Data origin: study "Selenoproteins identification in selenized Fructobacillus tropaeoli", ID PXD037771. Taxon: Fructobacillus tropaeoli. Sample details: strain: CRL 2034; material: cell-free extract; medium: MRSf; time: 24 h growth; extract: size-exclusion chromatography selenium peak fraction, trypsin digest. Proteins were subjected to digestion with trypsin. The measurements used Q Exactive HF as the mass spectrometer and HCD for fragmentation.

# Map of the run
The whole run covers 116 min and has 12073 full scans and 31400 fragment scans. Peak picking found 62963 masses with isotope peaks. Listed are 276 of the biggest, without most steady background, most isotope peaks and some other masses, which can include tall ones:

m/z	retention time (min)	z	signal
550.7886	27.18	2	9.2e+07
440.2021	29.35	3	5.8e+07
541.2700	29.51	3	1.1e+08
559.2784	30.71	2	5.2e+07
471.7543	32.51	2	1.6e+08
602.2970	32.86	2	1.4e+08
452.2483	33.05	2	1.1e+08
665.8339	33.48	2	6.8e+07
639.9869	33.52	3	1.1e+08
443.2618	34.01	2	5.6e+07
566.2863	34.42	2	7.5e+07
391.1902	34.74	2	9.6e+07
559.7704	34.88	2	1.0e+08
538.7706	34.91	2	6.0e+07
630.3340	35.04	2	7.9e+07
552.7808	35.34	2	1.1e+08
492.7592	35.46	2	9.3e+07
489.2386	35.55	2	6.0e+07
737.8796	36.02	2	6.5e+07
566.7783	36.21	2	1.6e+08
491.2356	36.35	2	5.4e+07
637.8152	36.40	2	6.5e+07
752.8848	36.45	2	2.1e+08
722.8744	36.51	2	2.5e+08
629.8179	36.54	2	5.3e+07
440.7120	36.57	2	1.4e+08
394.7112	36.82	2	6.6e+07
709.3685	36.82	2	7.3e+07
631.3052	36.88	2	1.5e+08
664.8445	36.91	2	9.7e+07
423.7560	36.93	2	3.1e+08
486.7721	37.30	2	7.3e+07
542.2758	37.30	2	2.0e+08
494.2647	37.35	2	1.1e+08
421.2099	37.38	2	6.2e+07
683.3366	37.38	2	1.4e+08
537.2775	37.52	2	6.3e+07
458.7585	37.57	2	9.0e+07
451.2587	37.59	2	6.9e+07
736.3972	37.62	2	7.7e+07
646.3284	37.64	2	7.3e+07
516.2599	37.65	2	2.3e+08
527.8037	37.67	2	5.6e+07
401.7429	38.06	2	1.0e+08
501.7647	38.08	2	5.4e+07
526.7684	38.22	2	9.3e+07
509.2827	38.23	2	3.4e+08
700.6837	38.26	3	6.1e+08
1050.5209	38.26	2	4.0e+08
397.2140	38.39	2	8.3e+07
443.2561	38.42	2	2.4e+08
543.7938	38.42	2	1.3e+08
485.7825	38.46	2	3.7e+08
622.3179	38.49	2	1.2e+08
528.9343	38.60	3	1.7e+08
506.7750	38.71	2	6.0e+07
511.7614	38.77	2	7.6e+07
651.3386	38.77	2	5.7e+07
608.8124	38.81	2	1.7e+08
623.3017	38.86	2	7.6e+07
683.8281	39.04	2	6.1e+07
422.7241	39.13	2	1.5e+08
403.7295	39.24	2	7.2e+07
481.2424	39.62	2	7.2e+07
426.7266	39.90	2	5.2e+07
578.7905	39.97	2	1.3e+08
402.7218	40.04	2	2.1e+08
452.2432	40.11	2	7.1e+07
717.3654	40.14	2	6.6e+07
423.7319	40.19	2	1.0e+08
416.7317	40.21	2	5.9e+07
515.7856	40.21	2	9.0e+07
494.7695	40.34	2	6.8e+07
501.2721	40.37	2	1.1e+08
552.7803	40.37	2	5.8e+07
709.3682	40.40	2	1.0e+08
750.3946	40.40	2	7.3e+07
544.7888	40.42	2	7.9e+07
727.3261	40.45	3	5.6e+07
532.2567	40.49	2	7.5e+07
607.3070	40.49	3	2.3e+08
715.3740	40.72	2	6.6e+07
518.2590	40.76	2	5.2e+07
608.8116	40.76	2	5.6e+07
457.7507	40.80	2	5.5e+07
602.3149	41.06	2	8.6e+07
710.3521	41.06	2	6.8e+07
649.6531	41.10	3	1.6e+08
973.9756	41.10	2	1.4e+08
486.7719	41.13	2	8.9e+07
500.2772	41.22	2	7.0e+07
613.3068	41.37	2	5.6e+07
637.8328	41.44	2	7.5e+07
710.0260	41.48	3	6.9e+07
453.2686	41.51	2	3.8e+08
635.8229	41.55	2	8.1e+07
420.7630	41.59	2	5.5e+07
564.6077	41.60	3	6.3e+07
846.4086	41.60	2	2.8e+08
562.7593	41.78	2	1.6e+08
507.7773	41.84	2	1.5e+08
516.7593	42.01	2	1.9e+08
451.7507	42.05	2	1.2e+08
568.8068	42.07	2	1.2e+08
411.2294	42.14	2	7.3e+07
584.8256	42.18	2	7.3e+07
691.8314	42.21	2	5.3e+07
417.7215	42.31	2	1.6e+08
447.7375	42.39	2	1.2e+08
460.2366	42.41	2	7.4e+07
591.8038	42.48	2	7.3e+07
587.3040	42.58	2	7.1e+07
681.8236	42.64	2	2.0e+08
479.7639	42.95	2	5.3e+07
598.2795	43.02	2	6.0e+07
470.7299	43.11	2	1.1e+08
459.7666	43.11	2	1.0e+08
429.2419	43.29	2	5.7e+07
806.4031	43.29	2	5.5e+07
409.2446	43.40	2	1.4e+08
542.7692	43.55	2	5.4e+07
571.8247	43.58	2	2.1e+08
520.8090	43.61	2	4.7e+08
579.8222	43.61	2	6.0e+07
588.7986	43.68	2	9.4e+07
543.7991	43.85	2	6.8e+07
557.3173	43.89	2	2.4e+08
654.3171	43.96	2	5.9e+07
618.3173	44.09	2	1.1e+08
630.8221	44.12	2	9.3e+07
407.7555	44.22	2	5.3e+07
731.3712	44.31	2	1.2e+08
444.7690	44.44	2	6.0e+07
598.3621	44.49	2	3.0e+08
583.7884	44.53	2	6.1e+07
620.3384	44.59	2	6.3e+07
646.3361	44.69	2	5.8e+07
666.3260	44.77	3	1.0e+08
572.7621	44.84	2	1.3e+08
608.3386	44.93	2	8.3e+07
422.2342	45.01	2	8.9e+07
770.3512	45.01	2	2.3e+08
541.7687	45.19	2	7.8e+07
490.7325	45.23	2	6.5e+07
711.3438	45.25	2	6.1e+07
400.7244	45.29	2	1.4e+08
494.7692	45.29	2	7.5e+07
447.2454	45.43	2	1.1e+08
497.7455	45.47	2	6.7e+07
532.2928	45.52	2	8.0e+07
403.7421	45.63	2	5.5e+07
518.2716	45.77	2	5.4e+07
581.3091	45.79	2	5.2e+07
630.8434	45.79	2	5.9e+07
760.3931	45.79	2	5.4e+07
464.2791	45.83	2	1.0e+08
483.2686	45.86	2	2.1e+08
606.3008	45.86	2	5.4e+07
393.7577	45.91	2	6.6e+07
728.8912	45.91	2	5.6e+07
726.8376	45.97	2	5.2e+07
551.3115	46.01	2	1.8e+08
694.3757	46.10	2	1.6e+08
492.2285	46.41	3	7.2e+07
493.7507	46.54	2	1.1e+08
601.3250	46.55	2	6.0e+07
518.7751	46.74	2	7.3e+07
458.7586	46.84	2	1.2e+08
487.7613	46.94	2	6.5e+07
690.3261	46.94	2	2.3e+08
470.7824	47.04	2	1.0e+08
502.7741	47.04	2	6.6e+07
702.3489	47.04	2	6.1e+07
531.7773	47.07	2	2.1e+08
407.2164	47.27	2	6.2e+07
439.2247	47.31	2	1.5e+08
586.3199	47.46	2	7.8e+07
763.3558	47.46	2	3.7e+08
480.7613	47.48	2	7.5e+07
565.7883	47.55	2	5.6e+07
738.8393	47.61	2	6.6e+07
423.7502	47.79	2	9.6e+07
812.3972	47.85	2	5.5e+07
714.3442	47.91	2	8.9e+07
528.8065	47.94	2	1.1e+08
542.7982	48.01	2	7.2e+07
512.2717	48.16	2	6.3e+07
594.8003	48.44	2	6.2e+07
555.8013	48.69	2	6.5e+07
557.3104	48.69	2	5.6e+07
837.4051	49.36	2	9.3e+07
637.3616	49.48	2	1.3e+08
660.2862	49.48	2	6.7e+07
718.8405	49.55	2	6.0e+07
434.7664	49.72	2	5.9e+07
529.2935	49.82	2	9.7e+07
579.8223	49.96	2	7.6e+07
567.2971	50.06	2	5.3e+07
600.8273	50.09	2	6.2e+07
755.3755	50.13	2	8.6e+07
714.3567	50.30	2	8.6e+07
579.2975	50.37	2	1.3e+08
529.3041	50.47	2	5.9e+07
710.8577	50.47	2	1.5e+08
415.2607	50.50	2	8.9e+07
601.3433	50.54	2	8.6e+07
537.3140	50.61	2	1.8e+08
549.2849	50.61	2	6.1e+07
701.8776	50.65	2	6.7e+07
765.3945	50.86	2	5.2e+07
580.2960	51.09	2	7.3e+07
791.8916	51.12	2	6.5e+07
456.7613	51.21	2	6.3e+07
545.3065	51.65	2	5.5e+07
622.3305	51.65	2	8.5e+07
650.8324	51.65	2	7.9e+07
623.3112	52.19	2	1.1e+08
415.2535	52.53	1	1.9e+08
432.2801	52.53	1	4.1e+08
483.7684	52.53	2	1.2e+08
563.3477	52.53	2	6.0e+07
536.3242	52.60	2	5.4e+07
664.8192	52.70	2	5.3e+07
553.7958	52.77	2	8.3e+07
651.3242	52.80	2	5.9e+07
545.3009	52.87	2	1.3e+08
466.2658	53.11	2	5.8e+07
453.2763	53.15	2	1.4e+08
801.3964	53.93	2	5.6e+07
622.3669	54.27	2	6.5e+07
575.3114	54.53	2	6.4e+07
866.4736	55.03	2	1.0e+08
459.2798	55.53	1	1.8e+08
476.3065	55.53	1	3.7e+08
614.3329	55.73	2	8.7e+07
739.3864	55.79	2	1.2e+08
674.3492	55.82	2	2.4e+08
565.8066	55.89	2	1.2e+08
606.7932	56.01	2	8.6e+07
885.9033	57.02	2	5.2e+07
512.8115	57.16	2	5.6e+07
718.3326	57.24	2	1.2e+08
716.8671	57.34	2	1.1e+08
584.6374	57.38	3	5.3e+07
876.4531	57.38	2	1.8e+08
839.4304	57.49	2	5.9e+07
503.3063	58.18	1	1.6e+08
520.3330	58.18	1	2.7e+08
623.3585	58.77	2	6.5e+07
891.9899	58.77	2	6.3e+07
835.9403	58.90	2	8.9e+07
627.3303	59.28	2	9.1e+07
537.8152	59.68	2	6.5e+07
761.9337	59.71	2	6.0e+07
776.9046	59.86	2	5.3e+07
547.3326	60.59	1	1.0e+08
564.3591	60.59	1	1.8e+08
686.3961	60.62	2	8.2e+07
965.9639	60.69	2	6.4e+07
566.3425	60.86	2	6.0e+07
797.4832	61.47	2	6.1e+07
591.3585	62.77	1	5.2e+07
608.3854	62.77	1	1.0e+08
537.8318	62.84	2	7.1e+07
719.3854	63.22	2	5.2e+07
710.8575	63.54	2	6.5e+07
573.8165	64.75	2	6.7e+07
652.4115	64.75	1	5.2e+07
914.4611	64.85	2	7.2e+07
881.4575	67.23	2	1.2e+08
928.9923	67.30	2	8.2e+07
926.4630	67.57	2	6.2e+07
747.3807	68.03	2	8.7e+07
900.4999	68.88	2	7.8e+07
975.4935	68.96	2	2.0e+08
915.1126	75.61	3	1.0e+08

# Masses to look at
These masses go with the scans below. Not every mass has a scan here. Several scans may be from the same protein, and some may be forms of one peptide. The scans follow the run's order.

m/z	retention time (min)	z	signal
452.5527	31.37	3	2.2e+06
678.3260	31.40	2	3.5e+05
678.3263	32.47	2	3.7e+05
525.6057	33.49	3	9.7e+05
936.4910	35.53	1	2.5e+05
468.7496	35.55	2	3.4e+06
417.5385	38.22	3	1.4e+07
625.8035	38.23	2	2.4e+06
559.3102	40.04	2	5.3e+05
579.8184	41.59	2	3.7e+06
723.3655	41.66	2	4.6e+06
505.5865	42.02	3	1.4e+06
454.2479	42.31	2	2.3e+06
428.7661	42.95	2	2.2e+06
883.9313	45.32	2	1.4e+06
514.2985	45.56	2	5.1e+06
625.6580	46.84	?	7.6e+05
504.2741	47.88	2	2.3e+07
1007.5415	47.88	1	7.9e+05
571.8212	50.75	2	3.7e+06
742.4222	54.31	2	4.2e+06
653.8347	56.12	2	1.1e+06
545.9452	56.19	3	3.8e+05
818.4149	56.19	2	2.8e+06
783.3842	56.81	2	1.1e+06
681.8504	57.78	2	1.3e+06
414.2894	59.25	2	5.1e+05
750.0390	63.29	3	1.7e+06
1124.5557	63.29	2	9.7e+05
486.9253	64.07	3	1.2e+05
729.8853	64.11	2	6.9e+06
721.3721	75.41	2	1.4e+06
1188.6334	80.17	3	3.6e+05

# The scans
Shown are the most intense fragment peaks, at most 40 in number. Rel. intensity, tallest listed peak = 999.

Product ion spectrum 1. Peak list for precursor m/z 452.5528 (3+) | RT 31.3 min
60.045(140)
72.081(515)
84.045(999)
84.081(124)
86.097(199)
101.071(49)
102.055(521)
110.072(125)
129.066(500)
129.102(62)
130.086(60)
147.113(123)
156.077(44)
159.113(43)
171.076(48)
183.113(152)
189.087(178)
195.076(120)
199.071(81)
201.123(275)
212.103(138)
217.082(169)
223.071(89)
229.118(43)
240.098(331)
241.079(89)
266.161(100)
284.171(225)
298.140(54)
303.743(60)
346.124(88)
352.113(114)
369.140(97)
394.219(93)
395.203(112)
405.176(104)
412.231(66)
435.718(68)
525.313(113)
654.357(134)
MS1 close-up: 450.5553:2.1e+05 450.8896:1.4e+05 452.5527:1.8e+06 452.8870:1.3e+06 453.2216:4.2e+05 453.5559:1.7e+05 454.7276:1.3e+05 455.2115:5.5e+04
Sequence: EQEVSEEIQHK
P(correct): 99%
Source protein: Methionine--tRNA ligase (metG, A0A3F3HG39)
Explained peaks: 60.05 -> immonium S, 72.08 -> immonium V, 84.05 -> immonium E-H2O, 84.08 -> immonium K-NH3, 86.10 -> immonium L/I, 101.07 -> immonium Q, 102.06 -> a(1), 110.07 -> immonium H, 129.10 -> y(1)-H2O, 130.09 -> y(1)-NH3, 147.11 -> y(1), 189.09 -> internal SE-CO, 199.07 -> internal SE-H2O, 201.12 -> internal EV-CO, 217.08 -> internal SE, 229.12 -> internal EV, 240.10 -> b(2)-H2O, 241.08 -> b(2)-NH3, 266.16 -> y(2)-H2O, 284.17 -> y(2), 346.12 -> internal SEE, 369.14 -> b(3)-H2O, 394.22 -> y(3)-H2O, 395.20 -> y(3)-NH3, 412.23 -> y(3), 435.72 -> y(7)²⁺, 525.31 -> y(4), 654.36 -> y(5)

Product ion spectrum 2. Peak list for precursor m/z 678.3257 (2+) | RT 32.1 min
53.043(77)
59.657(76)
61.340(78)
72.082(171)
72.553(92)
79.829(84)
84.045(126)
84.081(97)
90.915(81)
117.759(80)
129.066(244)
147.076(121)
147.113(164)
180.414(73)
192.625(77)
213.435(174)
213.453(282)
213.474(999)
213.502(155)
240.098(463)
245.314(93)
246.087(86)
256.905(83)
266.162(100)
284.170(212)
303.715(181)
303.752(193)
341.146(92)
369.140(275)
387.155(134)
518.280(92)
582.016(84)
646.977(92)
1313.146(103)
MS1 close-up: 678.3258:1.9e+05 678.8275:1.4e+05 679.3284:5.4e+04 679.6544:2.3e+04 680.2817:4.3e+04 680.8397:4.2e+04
Sequence: EQEVSEEIQHK
P(correct): 90%
Source protein: Methionine--tRNA ligase (metG, A0A3F3HG39)
Explained peaks: 72.08 -> immonium V, 84.05 -> immonium E-H2O, 84.08 -> immonium K-NH3, 147.11 -> y(1), 240.10 -> b(2)-H2O, 266.16 -> y(2)-H2O, 284.17 -> y(2), 369.14 -> b(3)-H2O, 387.16 -> b(3)

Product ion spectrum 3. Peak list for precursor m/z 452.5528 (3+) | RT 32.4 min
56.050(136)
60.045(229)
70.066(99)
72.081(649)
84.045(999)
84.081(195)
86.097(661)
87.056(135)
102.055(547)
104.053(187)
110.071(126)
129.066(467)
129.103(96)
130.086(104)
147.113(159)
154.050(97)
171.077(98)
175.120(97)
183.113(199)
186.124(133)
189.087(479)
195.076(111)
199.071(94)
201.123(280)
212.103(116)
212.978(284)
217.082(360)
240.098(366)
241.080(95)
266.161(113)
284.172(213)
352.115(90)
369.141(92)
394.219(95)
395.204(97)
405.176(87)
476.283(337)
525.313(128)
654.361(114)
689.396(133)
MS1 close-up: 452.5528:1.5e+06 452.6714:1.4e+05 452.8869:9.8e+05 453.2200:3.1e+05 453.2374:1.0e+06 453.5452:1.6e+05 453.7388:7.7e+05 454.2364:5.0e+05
Same precursor as scan 1. The peaks in common include that scan's y(1), y(2), y(4) and y(5).
Sequence: EQEVSEEIQHK
P(correct): 90%
Source protein: Methionine--tRNA ligase (metG, A0A3F3HG39)
Explained peaks: 60.05 -> immonium S, 72.08 -> immonium V, 84.05 -> immonium E-H2O, 84.08 -> immonium K-NH3, 86.10 -> immonium L/I, 102.06 -> a(1), 110.07 -> immonium H, 129.10 -> y(1)-H2O, 130.09 -> y(1)-NH3, 147.11 -> y(1), 240.10 -> b(2)-H2O, 241.08 -> b(2)-NH3, 266.16 -> y(2)-H2O, 284.17 -> y(2), 369.14 -> b(3)-H2O, 394.22 -> y(3)-H2O, 395.20 -> y(3)-NH3, 525.31 -> y(4), 654.36 -> y(5)

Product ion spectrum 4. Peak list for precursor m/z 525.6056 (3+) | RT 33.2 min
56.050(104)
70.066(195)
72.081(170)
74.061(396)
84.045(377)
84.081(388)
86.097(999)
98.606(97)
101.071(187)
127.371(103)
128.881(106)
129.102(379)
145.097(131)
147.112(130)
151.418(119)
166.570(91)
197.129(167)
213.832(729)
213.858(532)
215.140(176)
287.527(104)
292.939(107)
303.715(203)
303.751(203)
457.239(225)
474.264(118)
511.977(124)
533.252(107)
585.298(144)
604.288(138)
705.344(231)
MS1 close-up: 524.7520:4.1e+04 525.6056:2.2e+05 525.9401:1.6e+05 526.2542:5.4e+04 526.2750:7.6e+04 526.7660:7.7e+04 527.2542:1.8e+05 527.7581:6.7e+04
Sequence: KADAAQATLTAQEEK
P(correct): 90%
Source protein: Ribonuclease Y (rny, A0A3F3HFS2)
Explained peaks: 74.06 -> y(1)²⁺, 84.05 -> immonium E-H2O, 84.08 -> immonium K-NH3, 86.10 -> immonium L/I, 101.07 -> immonium Q, 129.10 -> y(1)-H2O, 147.11 -> y(1), 457.24 -> b(5), 533.25 -> y(4), 585.30 -> b(6), 604.29 -> y(5), 705.34 -> y(6)

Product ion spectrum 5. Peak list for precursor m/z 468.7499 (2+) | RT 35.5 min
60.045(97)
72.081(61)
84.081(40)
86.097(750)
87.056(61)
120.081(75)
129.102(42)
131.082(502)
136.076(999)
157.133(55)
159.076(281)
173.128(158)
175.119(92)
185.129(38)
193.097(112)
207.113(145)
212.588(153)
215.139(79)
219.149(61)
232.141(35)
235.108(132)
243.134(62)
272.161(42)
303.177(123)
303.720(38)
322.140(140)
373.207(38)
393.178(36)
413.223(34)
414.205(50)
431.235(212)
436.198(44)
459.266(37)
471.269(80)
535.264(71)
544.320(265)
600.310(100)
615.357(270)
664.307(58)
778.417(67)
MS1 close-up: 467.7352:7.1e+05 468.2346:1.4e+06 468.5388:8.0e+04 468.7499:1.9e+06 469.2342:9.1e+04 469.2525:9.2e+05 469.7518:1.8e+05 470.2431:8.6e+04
Sequence: SAYAIQAGR
P(correct): 99%
Source protein: Ribonuclease Y (rny, A0A3F3HFS2)
Explained peaks: 60.05 -> a(1), 86.10 -> immonium L/I, 131.08 -> a(2), 136.08 -> immonium Y, 157.13 -> internal AI-CO, 159.08 -> b(2), 175.12 -> y(1), 185.13 -> internal AI, 207.11 -> internal AY-CO, 232.14 -> y(2), 235.11 -> internal AY, 303.18 -> y(3), 322.14 -> b(3), 393.18 -> b(4), 413.22 -> y(4)-H2O, 414.21 -> y(4)-NH3, 431.24 -> y(4), 544.32 -> y(5), 615.36 -> y(6), 778.42 -> y(7)
Probably mixed in: SALEVNM[+15.9949]R, charge 2, m/z 468.23; its peaks: 272.16 -> b(3), 436.20 -> y(3), 535.26 -> y(4), 664.31 -> y(5)

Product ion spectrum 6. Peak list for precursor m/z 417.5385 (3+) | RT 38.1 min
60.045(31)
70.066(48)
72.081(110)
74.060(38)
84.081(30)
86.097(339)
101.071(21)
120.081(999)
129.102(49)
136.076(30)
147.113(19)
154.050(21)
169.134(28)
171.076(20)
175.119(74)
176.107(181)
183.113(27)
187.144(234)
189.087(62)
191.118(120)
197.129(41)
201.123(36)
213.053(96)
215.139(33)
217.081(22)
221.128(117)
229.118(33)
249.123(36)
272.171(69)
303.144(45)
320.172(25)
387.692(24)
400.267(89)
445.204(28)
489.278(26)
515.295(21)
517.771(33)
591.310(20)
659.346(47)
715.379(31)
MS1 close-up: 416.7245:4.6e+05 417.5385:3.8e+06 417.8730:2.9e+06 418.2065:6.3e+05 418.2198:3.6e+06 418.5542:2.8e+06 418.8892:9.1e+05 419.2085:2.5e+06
Sequence: FTLDDGSDKPR
P(correct): 99%
Source protein: Methionine--tRNA ligase (metG, A0A3F3HG39)
Explained peaks: 60.05 -> immonium S, 70.07 -> immonium P, 74.06 -> immonium T, 84.08 -> immonium K-NH3, 86.10 -> immonium L/I, 120.08 -> immonium F, 175.12 -> y(1), 187.14 -> internal TL-CO, 197.13 -> internal TL-H2O, 201.12 -> internal LD-CO, 215.14 -> internal TL, 221.13 -> a(2), 229.12 -> internal LD, 249.12 -> b(2), 272.17 -> y(2), 387.69 -> y(7)²⁺, 400.27 -> y(3), 445.20 -> y(8)²⁺, 515.30 -> y(4), 659.35 -> y(6)

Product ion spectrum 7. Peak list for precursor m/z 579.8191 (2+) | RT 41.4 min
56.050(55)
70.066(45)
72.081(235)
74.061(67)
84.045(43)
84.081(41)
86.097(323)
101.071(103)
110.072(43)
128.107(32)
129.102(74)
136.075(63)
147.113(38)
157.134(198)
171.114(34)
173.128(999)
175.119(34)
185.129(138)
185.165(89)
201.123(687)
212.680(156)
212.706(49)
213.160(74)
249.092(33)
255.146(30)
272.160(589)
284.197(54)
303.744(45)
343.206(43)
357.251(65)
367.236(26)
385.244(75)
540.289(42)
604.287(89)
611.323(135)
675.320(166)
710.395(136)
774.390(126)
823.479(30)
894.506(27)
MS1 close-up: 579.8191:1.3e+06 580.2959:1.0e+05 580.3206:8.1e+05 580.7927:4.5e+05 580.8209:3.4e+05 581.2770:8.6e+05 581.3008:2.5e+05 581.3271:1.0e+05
Sequence: TVAIVANM[+15.9949]APR
P(correct): 99%
Source protein: Methionine--tRNA ligase (metG, A0A3F3HG39)
Explained peaks: 70.07 -> immonium P, 72.08 -> immonium V, 74.06 -> a(1), 86.10 -> immonium L/I, 157.13 -> internal AI-CO, 171.11 -> internal VA, 173.13 -> a(2), 175.12 -> y(1), 185.13 -> internal AI, 185.17 -> internal IV-CO, 201.12 -> b(2), 213.16 -> internal IV, 255.15 -> y(2)-NH3, 272.16 -> b(3), 284.20 -> internal VAI, 343.21 -> y(3), 357.25 -> a(4), 367.24 -> b(4)-H2O, 385.24 -> b(4), 540.29 -> y(5)-CH4SO, 604.29 -> y(5), 611.32 -> y(6)-CH4SO, 675.32 -> y(6), 710.40 -> y(7)-CH4SO, 774.39 -> y(7), 823.48 -> y(8)-CH4SO

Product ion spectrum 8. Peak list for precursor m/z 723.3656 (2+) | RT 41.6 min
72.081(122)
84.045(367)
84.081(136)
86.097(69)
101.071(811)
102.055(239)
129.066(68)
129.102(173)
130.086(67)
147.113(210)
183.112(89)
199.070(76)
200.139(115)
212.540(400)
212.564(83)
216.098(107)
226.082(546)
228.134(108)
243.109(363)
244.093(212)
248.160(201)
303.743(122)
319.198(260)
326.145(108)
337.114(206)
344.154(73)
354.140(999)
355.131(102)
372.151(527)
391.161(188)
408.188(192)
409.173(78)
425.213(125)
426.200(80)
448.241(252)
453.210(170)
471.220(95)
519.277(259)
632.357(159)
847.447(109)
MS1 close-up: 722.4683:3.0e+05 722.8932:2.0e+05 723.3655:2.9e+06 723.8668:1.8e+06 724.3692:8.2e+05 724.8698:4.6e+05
Sequence: ENQVQSQLAEATK
P(correct): 99%
Source protein: Ribonuclease Y (rny, A0A3F3HFS2)
Explained peaks: 72.08 -> immonium V, 84.05 -> immonium E-H2O, 84.08 -> immonium K-NH3, 86.10 -> immonium L/I, 101.07 -> immonium Q, 102.06 -> a(1), 129.10 -> y(1)-H2O, 130.09 -> y(1)-NH3, 147.11 -> y(1), 200.14 -> internal QV-CO, 216.10 -> a(2), 226.08 -> b(2)-H2O, 228.13 -> internal QV, 243.11 -> internal NQ, 244.09 -> b(2), 248.16 -> y(2), 319.20 -> y(3), 344.15 -> a(3), 354.14 -> b(3)-H2O, 372.15 -> b(3), 448.24 -> y(4), 453.21 -> b(4)-H2O, 471.22 -> b(4), 519.28 -> y(5), 632.36 -> y(6), 847.45 -> y(8)

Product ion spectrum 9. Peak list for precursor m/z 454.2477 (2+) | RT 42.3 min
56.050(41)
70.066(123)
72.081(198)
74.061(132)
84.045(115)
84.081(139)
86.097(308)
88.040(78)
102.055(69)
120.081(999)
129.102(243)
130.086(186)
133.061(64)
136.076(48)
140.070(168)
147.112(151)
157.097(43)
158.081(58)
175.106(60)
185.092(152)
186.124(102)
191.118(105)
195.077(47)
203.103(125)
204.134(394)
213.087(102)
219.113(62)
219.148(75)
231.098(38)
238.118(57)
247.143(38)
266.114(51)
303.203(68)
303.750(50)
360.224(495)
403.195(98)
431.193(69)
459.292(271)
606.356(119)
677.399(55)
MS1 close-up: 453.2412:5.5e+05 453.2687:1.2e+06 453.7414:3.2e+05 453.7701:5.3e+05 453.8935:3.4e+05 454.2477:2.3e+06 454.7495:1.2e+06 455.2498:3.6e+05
Sequence: ETAFVGVGK
P(correct): 99%
Source protein: IpaB/EvcA family protein (R53137_KAKDMLNK_00868, A0ABM9MV17)
Explained peaks: 72.08 -> immonium V, 74.06 -> immonium T, 84.05 -> immonium E-H2O, 84.08 -> immonium K-NH3, 102.06 -> a(1), 120.08 -> immonium F, 129.10 -> y(1)-H2O, 130.09 -> y(1)-NH3, 147.11 -> y(1), 157.10 -> internal VG, 186.12 -> y(2)-H2O, 191.12 -> internal AF-CO, 203.10 -> a(2), 204.13 -> y(2), 213.09 -> b(2)-H2O, 219.11 -> internal AF, 219.15 -> internal FV-CO, 231.10 -> b(2), 247.14 -> internal FV, 303.20 -> y(3), 360.22 -> y(4), 431.19 -> b(4)-H2O, 459.29 -> y(5), 606.36 -> y(6), 677.40 -> y(7)

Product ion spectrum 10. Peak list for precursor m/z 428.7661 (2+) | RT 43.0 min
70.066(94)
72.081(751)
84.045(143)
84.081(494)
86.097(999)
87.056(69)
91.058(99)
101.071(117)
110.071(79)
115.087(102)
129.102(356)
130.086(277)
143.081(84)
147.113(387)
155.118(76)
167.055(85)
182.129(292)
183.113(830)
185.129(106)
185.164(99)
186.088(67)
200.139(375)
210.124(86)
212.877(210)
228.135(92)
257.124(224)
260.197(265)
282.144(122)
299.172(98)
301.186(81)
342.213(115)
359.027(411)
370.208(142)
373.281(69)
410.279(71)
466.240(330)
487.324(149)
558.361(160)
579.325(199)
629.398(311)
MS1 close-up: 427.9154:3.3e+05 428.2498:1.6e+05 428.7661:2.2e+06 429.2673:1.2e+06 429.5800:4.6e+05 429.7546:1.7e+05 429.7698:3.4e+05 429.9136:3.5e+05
Sequence: QVAANILK
P(correct): 99%
Source protein: Ribonuclease Y (rny, A0A3F3HFS2)
Explained peaks: 72.08 -> immonium V, 84.05 -> immonium Q-NH3, 84.08 -> immonium K-NH3, 86.10 -> immonium L/I, 87.06 -> immonium N, 101.07 -> a(1), 115.09 -> internal AA-CO, 129.10 -> y(1)-H2O, 130.09 -> y(1)-NH3, 143.08 -> internal AA, 147.11 -> y(1), 186.09 -> internal AN, 200.14 -> a(2), 210.12 -> b(2)-H2O, 228.14 -> b(2), 257.12 -> internal AAN, 260.20 -> y(2), 282.14 -> b(3)-NH3, 299.17 -> b(3), 342.21 -> a(4), 370.21 -> b(4), 373.28 -> y(3), 466.24 -> b(5)-H2O, 487.32 -> y(4), 558.36 -> y(5), 579.33 -> b(6)-H2O, 629.40 -> y(6)

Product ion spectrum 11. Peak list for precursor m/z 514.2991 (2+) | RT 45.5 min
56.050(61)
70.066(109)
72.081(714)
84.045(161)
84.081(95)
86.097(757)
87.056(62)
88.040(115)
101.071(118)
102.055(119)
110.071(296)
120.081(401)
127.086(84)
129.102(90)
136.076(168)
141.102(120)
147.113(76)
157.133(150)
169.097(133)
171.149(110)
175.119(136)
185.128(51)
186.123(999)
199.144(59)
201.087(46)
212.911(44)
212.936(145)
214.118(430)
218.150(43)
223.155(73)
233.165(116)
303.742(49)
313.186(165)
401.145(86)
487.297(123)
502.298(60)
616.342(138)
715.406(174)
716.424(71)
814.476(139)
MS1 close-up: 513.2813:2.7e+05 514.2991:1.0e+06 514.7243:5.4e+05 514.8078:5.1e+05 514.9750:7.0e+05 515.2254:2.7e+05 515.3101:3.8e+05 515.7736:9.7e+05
Sequence: NVVVEAIQR
P(correct): 99%
Source protein: Ribonuclease Y (rny, A0A3F3HFS2)
Explained peaks: 72.08 -> immonium V, 84.05 -> immonium E-H2O, 86.10 -> immonium L/I, 87.06 -> a(1), 101.07 -> immonium Q, 102.06 -> immonium E, 157.13 -> internal AI-CO, 171.15 -> internal VV-CO, 175.12 -> y(1), 185.13 -> internal AI, 186.12 -> a(2), 199.14 -> internal VV, 201.09 -> internal EA, 214.12 -> b(2), 313.19 -> b(3), 487.30 -> y(4), 616.34 -> y(5), 715.41 -> y(6), 814.48 -> y(7)

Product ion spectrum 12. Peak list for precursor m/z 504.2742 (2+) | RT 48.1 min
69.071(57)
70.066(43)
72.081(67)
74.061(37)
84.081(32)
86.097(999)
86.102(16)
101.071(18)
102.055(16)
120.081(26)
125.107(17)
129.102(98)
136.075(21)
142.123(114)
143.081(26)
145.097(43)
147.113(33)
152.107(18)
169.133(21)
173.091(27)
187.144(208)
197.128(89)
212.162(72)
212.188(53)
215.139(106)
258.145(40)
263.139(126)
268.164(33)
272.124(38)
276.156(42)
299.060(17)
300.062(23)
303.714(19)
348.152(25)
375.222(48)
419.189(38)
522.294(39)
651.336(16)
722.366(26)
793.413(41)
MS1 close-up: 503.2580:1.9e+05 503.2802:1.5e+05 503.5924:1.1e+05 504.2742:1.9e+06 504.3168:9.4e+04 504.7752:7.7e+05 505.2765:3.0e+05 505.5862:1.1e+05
Sequence: ITAAEFVEK
P(correct): 99%
Source protein: Methionine--tRNA ligase (metG, A0A3F3HG39)
Explained peaks: 72.08 -> immonium V, 74.06 -> immonium T, 84.08 -> immonium K-NH3, 86.10 -> immonium L/I, 102.06 -> immonium E, 120.08 -> immonium F, 129.10 -> y(1)-H2O, 143.08 -> internal AA, 145.10 -> internal TA-CO, 147.11 -> y(1), 173.09 -> internal TA, 187.14 -> a(2), 197.13 -> b(2)-H2O, 215.14 -> b(2), 258.15 -> y(2)-H2O, 268.16 -> b(3)-H2O, 272.12 -> internal AAE, 276.16 -> y(2), 375.22 -> y(3), 522.29 -> y(4), 651.34 -> y(5), 722.37 -> y(6), 793.41 -> y(7)

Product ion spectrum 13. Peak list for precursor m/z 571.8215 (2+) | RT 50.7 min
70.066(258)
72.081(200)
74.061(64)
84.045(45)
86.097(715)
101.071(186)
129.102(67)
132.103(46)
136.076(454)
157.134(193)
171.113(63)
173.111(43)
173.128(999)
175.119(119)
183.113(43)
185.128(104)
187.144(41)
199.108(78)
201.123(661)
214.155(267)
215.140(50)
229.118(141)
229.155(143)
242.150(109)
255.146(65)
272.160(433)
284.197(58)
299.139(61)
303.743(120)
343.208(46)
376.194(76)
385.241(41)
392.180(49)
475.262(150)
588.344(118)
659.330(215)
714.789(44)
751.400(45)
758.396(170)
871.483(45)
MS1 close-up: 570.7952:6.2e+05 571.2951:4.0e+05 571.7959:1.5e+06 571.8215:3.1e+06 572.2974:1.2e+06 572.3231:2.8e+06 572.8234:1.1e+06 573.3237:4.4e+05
Relative to scan 7, this peptide measures about 16.00 Da lighter. Shared peaks include scan 7's b(2), b(3), b(4), y(1) and y(3). Moved by the same mass: that scan's y(6) to 659.33, y(7) to 758.40.
Sequence: TVAIVANMAPR
P(correct): 99%
Source protein: Methionine--tRNA ligase (metG, A0A3F3HG39)
Explained peaks: 70.07 -> immonium P, 72.08 -> immonium V, 74.06 -> a(1), 86.10 -> immonium L/I, 157.13 -> internal AI-CO, 171.11 -> internal VA, 173.13 -> a(2), 175.12 -> y(1), 183.11 -> b(2)-H2O, 185.13 -> internal AI, 201.12 -> b(2), 255.15 -> y(2)-NH3, 272.16 -> b(3), 284.20 -> internal VAI, 343.21 -> y(3), 385.24 -> b(4), 659.33 -> y(6), 758.40 -> y(7)
Probably mixed in: IDYYLVSNR, charge 2, m/z 571.80; its peaks: 229.12 -> b(2), 376.19 -> y(3), 392.18 -> b(3), 475.26 -> y(4), 588.34 -> y(5)

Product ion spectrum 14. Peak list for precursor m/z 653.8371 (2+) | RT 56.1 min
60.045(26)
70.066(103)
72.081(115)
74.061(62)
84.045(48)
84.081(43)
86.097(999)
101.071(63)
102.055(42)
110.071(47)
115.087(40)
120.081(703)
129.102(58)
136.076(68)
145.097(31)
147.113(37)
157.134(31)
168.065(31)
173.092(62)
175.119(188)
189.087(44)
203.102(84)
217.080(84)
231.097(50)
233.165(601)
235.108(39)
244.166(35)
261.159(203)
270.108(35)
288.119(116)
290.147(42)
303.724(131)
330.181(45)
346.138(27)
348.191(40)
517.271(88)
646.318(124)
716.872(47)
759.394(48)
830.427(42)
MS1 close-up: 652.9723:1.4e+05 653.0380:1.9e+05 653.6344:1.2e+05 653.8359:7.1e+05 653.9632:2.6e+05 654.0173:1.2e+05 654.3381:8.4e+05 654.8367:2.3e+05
Sequence: LFSEAIENIDR
P(correct): 99%
Source protein: Permease component (PhnE) (R53137_KAKDMLNK_00800, A0ABN9YRL4)
Explained peaks: 60.05 -> immonium S, 84.05 -> immonium E-H2O, 86.10 -> immonium L/I, 102.06 -> immonium E, 120.08 -> immonium F, 175.12 -> y(1), 189.09 -> internal SE-CO, 217.08 -> internal SE, 233.17 -> a(2), 235.11 -> internal FS, 261.16 -> b(2), 270.11 -> internal SEA-H2O, 288.12 -> internal SEA, 290.15 -> y(2), 330.18 -> b(3)-H2O, 348.19 -> b(3), 517.27 -> y(4), 646.32 -> y(5), 759.39 -> y(6), 830.43 -> y(7)

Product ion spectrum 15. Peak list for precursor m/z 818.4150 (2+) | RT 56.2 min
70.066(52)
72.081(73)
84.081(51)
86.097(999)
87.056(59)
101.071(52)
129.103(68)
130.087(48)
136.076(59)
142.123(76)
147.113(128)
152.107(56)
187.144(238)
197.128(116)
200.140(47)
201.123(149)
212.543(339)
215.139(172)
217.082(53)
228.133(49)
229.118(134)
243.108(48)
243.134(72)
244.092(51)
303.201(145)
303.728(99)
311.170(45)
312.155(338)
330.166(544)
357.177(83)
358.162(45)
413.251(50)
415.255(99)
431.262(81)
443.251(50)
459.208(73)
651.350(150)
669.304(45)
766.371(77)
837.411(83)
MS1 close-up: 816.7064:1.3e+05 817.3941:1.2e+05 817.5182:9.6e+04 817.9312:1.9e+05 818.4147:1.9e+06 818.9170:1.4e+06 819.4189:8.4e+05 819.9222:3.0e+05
Sequence: LTDLENIADGYQGVK
P(correct): 99%
Source protein: Ribonuclease Y (rny, A0A3F3HFS2)
Explained peaks: 72.08 -> immonium V, 84.08 -> immonium K-NH3, 86.10 -> immonium L/I, 87.06 -> immonium N, 101.07 -> immonium Q, 129.10 -> y(1)-H2O, 130.09 -> y(1)-NH3, 136.08 -> immonium Y, 147.11 -> y(1), 187.14 -> a(2), 197.13 -> b(2)-H2O, 200.14 -> internal NI-CO, 201.12 -> internal DL-CO, 215.14 -> b(2), 217.08 -> internal TD, 228.13 -> internal NI, 229.12 -> internal DL, 243.13 -> internal LE, 244.09 -> internal EN, 303.20 -> y(3), 312.16 -> b(3)-H2O, 330.17 -> b(3), 357.18 -> internal LEN, 358.16 -> internal DLE, 413.25 -> y(4)-H2O, 415.26 -> a(4), 431.26 -> y(4), 443.25 -> b(4), 459.21 -> internal TDLE, 651.35 -> y(6), 669.30 -> b(6)-NH3, 766.37 -> y(7), 837.41 -> y(8)

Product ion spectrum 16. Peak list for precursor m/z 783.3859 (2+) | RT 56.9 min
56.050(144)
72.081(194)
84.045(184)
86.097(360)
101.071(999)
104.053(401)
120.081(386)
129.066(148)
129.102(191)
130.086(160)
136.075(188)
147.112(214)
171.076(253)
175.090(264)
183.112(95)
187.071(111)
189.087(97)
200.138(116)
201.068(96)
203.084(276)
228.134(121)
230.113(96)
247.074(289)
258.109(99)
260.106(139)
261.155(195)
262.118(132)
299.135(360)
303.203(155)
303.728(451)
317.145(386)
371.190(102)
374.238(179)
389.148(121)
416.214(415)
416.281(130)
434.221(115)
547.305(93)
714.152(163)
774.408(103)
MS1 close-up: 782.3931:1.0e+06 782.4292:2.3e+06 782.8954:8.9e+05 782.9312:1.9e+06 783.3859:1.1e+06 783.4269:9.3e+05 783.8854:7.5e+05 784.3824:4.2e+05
Sequence: MAGELSEGMILSAEK
P(correct): 90%
Source protein: Methionine--tRNA ligase (metG, A0A3F3HG39)
Explained peaks: 84.05 -> immonium E-H2O, 86.10 -> immonium L/I, 104.05 -> immonium M, 129.10 -> y(1)-H2O, 130.09 -> y(1)-NH3, 147.11 -> y(1), 175.09 -> a(2), 203.08 -> b(2), 258.11 -> internal AGE, 260.11 -> b(3), 371.19 -> internal AGEL, 389.15 -> b(4), 416.21 -> y(4)-H2O, 434.22 -> y(4), 547.31 -> y(5), 774.41 -> y(7)-NH3

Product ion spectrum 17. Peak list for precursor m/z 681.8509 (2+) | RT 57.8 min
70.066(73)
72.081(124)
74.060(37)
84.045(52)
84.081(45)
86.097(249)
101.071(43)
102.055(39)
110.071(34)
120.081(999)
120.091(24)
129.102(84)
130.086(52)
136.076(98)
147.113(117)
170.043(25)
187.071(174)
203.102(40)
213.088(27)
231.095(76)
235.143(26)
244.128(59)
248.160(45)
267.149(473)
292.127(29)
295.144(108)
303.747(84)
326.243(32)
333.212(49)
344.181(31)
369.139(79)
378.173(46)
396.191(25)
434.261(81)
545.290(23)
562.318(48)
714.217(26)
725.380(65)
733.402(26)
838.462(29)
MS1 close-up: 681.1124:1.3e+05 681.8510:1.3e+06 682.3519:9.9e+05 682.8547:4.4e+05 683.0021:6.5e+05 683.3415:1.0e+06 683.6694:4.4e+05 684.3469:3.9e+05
Sequence: FFTELYQTSVK
P(correct): 99%
Source protein: IpaB/EvcA family protein (R53137_KAKDMLNK_00868, A0ABM9MV17)
Explained peaks: 72.08 -> immonium V, 74.06 -> immonium T, 84.05 -> immonium E-H2O, 84.08 -> immonium K-NH3, 86.10 -> immonium L/I, 101.07 -> immonium Q, 102.06 -> immonium E, 120.08 -> immonium F, 129.10 -> y(1)-H2O, 130.09 -> y(1)-NH3, 136.08 -> immonium Y, 147.11 -> y(1), 203.10 -> internal TE-CO, 213.09 -> internal TE-H2O, 231.10 -> internal TE, 267.15 -> a(2), 292.13 -> internal YQ, 295.14 -> b(2), 333.21 -> y(3), 344.18 -> internal TEL, 396.19 -> b(3), 434.26 -> y(4), 545.29 -> y(5)-NH3, 562.32 -> y(5), 725.38 -> y(6), 838.46 -> y(7)

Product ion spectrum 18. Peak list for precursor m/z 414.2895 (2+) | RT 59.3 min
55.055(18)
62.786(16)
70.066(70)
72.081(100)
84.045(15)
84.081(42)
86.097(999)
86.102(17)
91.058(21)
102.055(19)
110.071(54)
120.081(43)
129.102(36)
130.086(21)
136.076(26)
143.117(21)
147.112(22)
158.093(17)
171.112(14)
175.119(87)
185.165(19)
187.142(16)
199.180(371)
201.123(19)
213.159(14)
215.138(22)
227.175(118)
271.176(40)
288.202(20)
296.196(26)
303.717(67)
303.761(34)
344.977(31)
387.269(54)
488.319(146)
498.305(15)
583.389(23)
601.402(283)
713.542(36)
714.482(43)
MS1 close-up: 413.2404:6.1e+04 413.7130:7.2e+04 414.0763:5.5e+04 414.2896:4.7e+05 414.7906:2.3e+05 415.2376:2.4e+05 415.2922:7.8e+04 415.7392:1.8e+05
Sequence: LLLTVIR
P(correct): 99%
Source protein: Permease component (PhnE) (R53137_KAKDMLNK_00800, A0ABN9YRL4)
Explained peaks: 72.08 -> immonium V, 86.10 -> immonium L/I, 158.09 -> y(1)-NH3, 175.12 -> y(1), 185.17 -> internal VI-CO, 187.14 -> internal LT-CO, 199.18 -> a(2), 201.12 -> internal TV, 213.16 -> internal VI, 215.14 -> internal LT, 227.18 -> b(2), 271.18 -> y(2)-NH3, 288.20 -> y(2), 387.27 -> y(3), 488.32 -> y(4), 583.39 -> y(5)-H2O, 601.40 -> y(5), 714.48 -> y(6)

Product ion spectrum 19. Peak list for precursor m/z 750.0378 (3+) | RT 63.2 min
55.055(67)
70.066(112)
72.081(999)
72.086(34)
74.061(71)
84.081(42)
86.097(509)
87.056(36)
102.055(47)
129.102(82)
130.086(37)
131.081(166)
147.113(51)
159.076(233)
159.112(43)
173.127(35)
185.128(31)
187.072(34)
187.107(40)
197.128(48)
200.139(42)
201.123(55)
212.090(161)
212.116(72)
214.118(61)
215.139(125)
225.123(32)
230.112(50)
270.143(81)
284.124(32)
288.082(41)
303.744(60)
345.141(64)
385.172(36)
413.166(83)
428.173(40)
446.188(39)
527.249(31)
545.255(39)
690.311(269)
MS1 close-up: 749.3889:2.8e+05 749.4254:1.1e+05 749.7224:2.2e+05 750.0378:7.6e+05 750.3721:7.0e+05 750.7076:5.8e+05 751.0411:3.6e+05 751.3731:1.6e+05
Sequence: SAADTVSDVTVSVVNLPGEEMK
P(correct): 90%
Source protein: Ribonuclease Y (rny, A0A3F3HFS2)
Explained peaks: 70.07 -> immonium P, 72.08 -> immonium V, 74.06 -> y(1)²⁺, 84.08 -> immonium K-NH3, 86.10 -> immonium L/I, 87.06 -> immonium N, 102.06 -> immonium E, 129.10 -> y(1)-H2O, 130.09 -> y(1)-NH3, 131.08 -> a(2), 147.11 -> y(1), 159.08 -> b(2), 159.11 -> internal VS-CO, 173.13 -> internal TV-CO, 187.07 -> internal AD, 187.11 -> internal VS, 201.12 -> internal TV, 214.12 -> internal VN, 230.11 -> b(3), 284.12 -> internal PGE, 345.14 -> b(4), 413.17 -> internal PGEE, 428.17 -> b(5)-H2O, 446.19 -> b(5), 527.25 -> b(6)-H2O, 545.26 -> b(6), 690.31 -> y(6)

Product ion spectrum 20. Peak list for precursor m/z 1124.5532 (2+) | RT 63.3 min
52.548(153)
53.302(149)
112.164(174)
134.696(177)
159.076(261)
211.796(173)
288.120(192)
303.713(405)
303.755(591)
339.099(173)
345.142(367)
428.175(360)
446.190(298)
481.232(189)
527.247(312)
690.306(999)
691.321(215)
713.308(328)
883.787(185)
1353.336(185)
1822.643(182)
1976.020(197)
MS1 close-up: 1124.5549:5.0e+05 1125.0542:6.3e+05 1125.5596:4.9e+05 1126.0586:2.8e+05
The same neutral mass as scan 19, in a different charge state and at about the same time. The peaks in common include scan 19's b(2), b(4), b(5) and y(6).
Sequence: SAADTVSDVTVSVVNLPGEEMK
P(correct): 60%
Source protein: Ribonuclease Y (rny, A0A3F3HFS2), if the peptide is right
Explained peaks: 159.08 -> b(2), 288.12 -> internal ADT, 345.14 -> b(4), 428.18 -> b(5)-H2O, 446.19 -> b(5), 527.25 -> b(6)-H2O, 690.31 -> y(6)

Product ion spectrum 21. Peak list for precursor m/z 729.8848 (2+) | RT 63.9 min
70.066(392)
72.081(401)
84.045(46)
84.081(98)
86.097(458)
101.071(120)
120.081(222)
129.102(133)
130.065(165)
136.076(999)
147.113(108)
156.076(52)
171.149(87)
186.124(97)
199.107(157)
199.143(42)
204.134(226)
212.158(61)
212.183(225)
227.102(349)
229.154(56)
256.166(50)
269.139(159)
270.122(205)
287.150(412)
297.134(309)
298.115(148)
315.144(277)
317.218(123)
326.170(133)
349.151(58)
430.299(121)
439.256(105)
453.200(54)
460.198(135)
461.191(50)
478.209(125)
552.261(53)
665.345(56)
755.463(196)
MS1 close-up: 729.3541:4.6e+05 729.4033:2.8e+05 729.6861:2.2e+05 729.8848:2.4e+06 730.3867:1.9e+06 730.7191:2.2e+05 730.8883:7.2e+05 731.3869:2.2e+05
Sequence: QWYPEPEVLLGK
P(correct): 99%
Source protein: Methionine--tRNA ligase (metG, A0A3F3HG39)
Explained peaks: 70.07 -> immonium P, 72.08 -> immonium V, 84.05 -> immonium E-H2O, 84.08 -> immonium K-NH3, 86.10 -> immonium L/I, 101.07 -> a(1), 129.10 -> y(1)-H2O, 136.08 -> immonium Y, 147.11 -> y(1), 186.12 -> y(2)-H2O, 199.11 -> internal PE-CO, 204.13 -> y(2), 227.10 -> internal PE, 287.15 -> a(2), 297.13 -> b(2)-H2O, 298.12 -> b(2)-NH3, 315.14 -> b(2), 317.22 -> y(3), 326.17 -> internal PEV, 430.30 -> y(4), 439.26 -> internal PEVL, 453.20 -> internal PEPE, 460.20 -> b(3)-H2O, 478.21 -> b(3), 552.26 -> internal PEPEV, 665.35 -> internal PEPEVL, 755.46 -> y(7)

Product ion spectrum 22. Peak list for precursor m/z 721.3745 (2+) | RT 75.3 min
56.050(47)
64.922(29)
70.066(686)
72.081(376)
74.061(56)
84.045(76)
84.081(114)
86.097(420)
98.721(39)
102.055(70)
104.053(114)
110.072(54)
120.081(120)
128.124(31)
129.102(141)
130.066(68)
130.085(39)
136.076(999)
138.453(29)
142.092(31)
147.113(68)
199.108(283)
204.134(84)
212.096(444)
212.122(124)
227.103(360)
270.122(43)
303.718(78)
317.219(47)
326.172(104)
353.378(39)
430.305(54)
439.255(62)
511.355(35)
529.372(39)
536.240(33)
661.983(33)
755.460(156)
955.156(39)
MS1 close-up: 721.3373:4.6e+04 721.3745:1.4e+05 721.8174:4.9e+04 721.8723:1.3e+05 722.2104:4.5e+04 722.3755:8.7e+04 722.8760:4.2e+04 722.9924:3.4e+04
Relative to scan 21, the neutral mass is about 17.02 Da lighter. The peaks in common include scan 21's y(1), y(2), y(3), y(4) and y(7).
Sequence: [-17.0265]-QWYPEPEVLLGK
P(correct): 99%
Source protein: Methionine--tRNA ligase (metG, A0A3F3HG39)
Explained peaks: 70.07 -> immonium P, 72.08 -> immonium V, 84.05 -> a(1), 84.08 -> immonium K-NH3, 86.10 -> immonium L/I, 102.06 -> immonium E, 129.10 -> y(1)-H2O, 130.09 -> y(1)-NH3, 136.08 -> immonium Y, 147.11 -> y(1), 199.11 -> internal PE-CO, 204.13 -> y(2), 227.10 -> internal PE, 270.12 -> a(2), 317.22 -> y(3), 326.17 -> internal PEV, 430.31 -> y(4), 439.26 -> internal PEVL, 529.37 -> y(5), 755.46 -> y(7)

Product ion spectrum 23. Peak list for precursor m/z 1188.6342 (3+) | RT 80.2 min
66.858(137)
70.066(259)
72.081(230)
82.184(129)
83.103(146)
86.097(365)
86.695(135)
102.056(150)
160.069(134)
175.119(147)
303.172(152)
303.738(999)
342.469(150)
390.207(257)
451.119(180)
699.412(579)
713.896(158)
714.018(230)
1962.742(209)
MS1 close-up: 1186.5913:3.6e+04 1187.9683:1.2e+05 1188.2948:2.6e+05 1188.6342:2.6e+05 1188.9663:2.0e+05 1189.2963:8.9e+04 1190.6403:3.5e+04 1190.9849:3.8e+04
Sequence: LFTGLDESLTELELPTVNANQYVTLTPVLSQR isolated at M+2
P(correct): 55%
Source protein: IpaB/EvcA family protein (R53137_KAKDMLNK_00868, A0ABM9MV17), if the peptide is right
Explained peaks: 70.07 -> immonium P, 72.08 -> immonium V, 86.10 -> immonium L/I, 102.06 -> immonium E, 175.12 -> y(1), 303.17 -> y(2), 390.21 -> y(3), 699.41 -> y(6)

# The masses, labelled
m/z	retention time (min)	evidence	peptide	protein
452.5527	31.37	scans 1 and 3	EQEVSEEIQHK	metG
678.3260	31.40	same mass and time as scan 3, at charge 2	EQEVSEEIQHK	metG
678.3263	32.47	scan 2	EQEVSEEIQHK	metG
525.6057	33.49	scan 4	KADAAQATLTAQEEK	rny
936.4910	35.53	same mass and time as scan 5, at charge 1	SAYAIQAGR	rny
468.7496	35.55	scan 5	SAYAIQAGR	rny
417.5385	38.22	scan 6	FTLDDGSDKPR	metG
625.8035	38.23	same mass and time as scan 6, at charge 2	FTLDDGSDKPR	metG
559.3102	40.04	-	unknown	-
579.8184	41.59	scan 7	TVAIVANM[+15.9949]APR	metG
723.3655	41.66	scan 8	ENQVQSQLAEATK	rny
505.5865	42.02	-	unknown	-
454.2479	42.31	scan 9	ETAFVGVGK	IpaB/EvcA family protein (A0ABM9MV17)
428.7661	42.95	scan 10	QVAANILK	rny
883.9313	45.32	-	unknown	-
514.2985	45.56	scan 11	NVVVEAIQR	rny
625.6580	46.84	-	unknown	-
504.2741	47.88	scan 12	ITAAEFVEK	metG
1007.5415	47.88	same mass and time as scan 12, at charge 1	ITAAEFVEK	metG
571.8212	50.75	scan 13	TVAIVANMAPR	metG
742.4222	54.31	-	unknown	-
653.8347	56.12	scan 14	LFSEAIENIDR	Permease component (PhnE) (A0ABN9YRL4)
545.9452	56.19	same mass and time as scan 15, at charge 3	LTDLENIADGYQGVK	rny
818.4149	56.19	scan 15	LTDLENIADGYQGVK	rny
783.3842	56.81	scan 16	MAGELSEGMILSAEK	metG
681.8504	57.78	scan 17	FFTELYQTSVK	IpaB/EvcA family protein (A0ABM9MV17)
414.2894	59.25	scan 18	LLLTVIR	Permease component (PhnE) (A0ABN9YRL4)
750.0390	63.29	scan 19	SAADTVSDVTVSVVNLPGEEMK	rny
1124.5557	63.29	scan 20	SAADTVSDVTVSVVNLPGEEMK (uncertain)	rny, if the peptide is right
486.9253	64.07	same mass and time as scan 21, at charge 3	QWYPEPEVLLGK	metG
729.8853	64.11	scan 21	QWYPEPEVLLGK	metG
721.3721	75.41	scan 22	[-17.0265]-QWYPEPEVLLGK	metG
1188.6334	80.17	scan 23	LFTGLDESLTELELPTVNANQYVTLTPVLSQR isolated at M+2 (uncertain)	IpaB/EvcA family protein (A0ABM9MV17), if the peptide is right

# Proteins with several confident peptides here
- Scans 1, 2, 3, 6, 7, 12, 13, 16, 21 and 22: 6 peptides of Methionine--tRNA ligase (metG, A0A3F3HG39). These scans cover residues 561-571, 589-597, 604-614, 622-644 and 646-660 of its 680 residues.
- Scans 4, 5, 8, 10, 11, 15 and 19: 7 peptides of Ribonuclease Y (rny, A0A3F3HFS2). These scans cover residues 36-43, 114-141, 190-220 and 443-466 of its 518 residues. Scan 20 may belong here too.
- Scans 9 and 17: 2 peptides of IpaB/EvcA family protein (R53137_KAKDMLNK_00868, A0ABM9MV17). These scans cover residues 270-278 and 299-309 of its 323 residues. Scan 23 may belong here too.
- Scans 14 and 18: 2 peptides of Permease component (PhnE) (R53137_KAKDMLNK_00800, A0ABN9YRL4). These scans cover residues 113-119 and 156-166 of its 263 residues.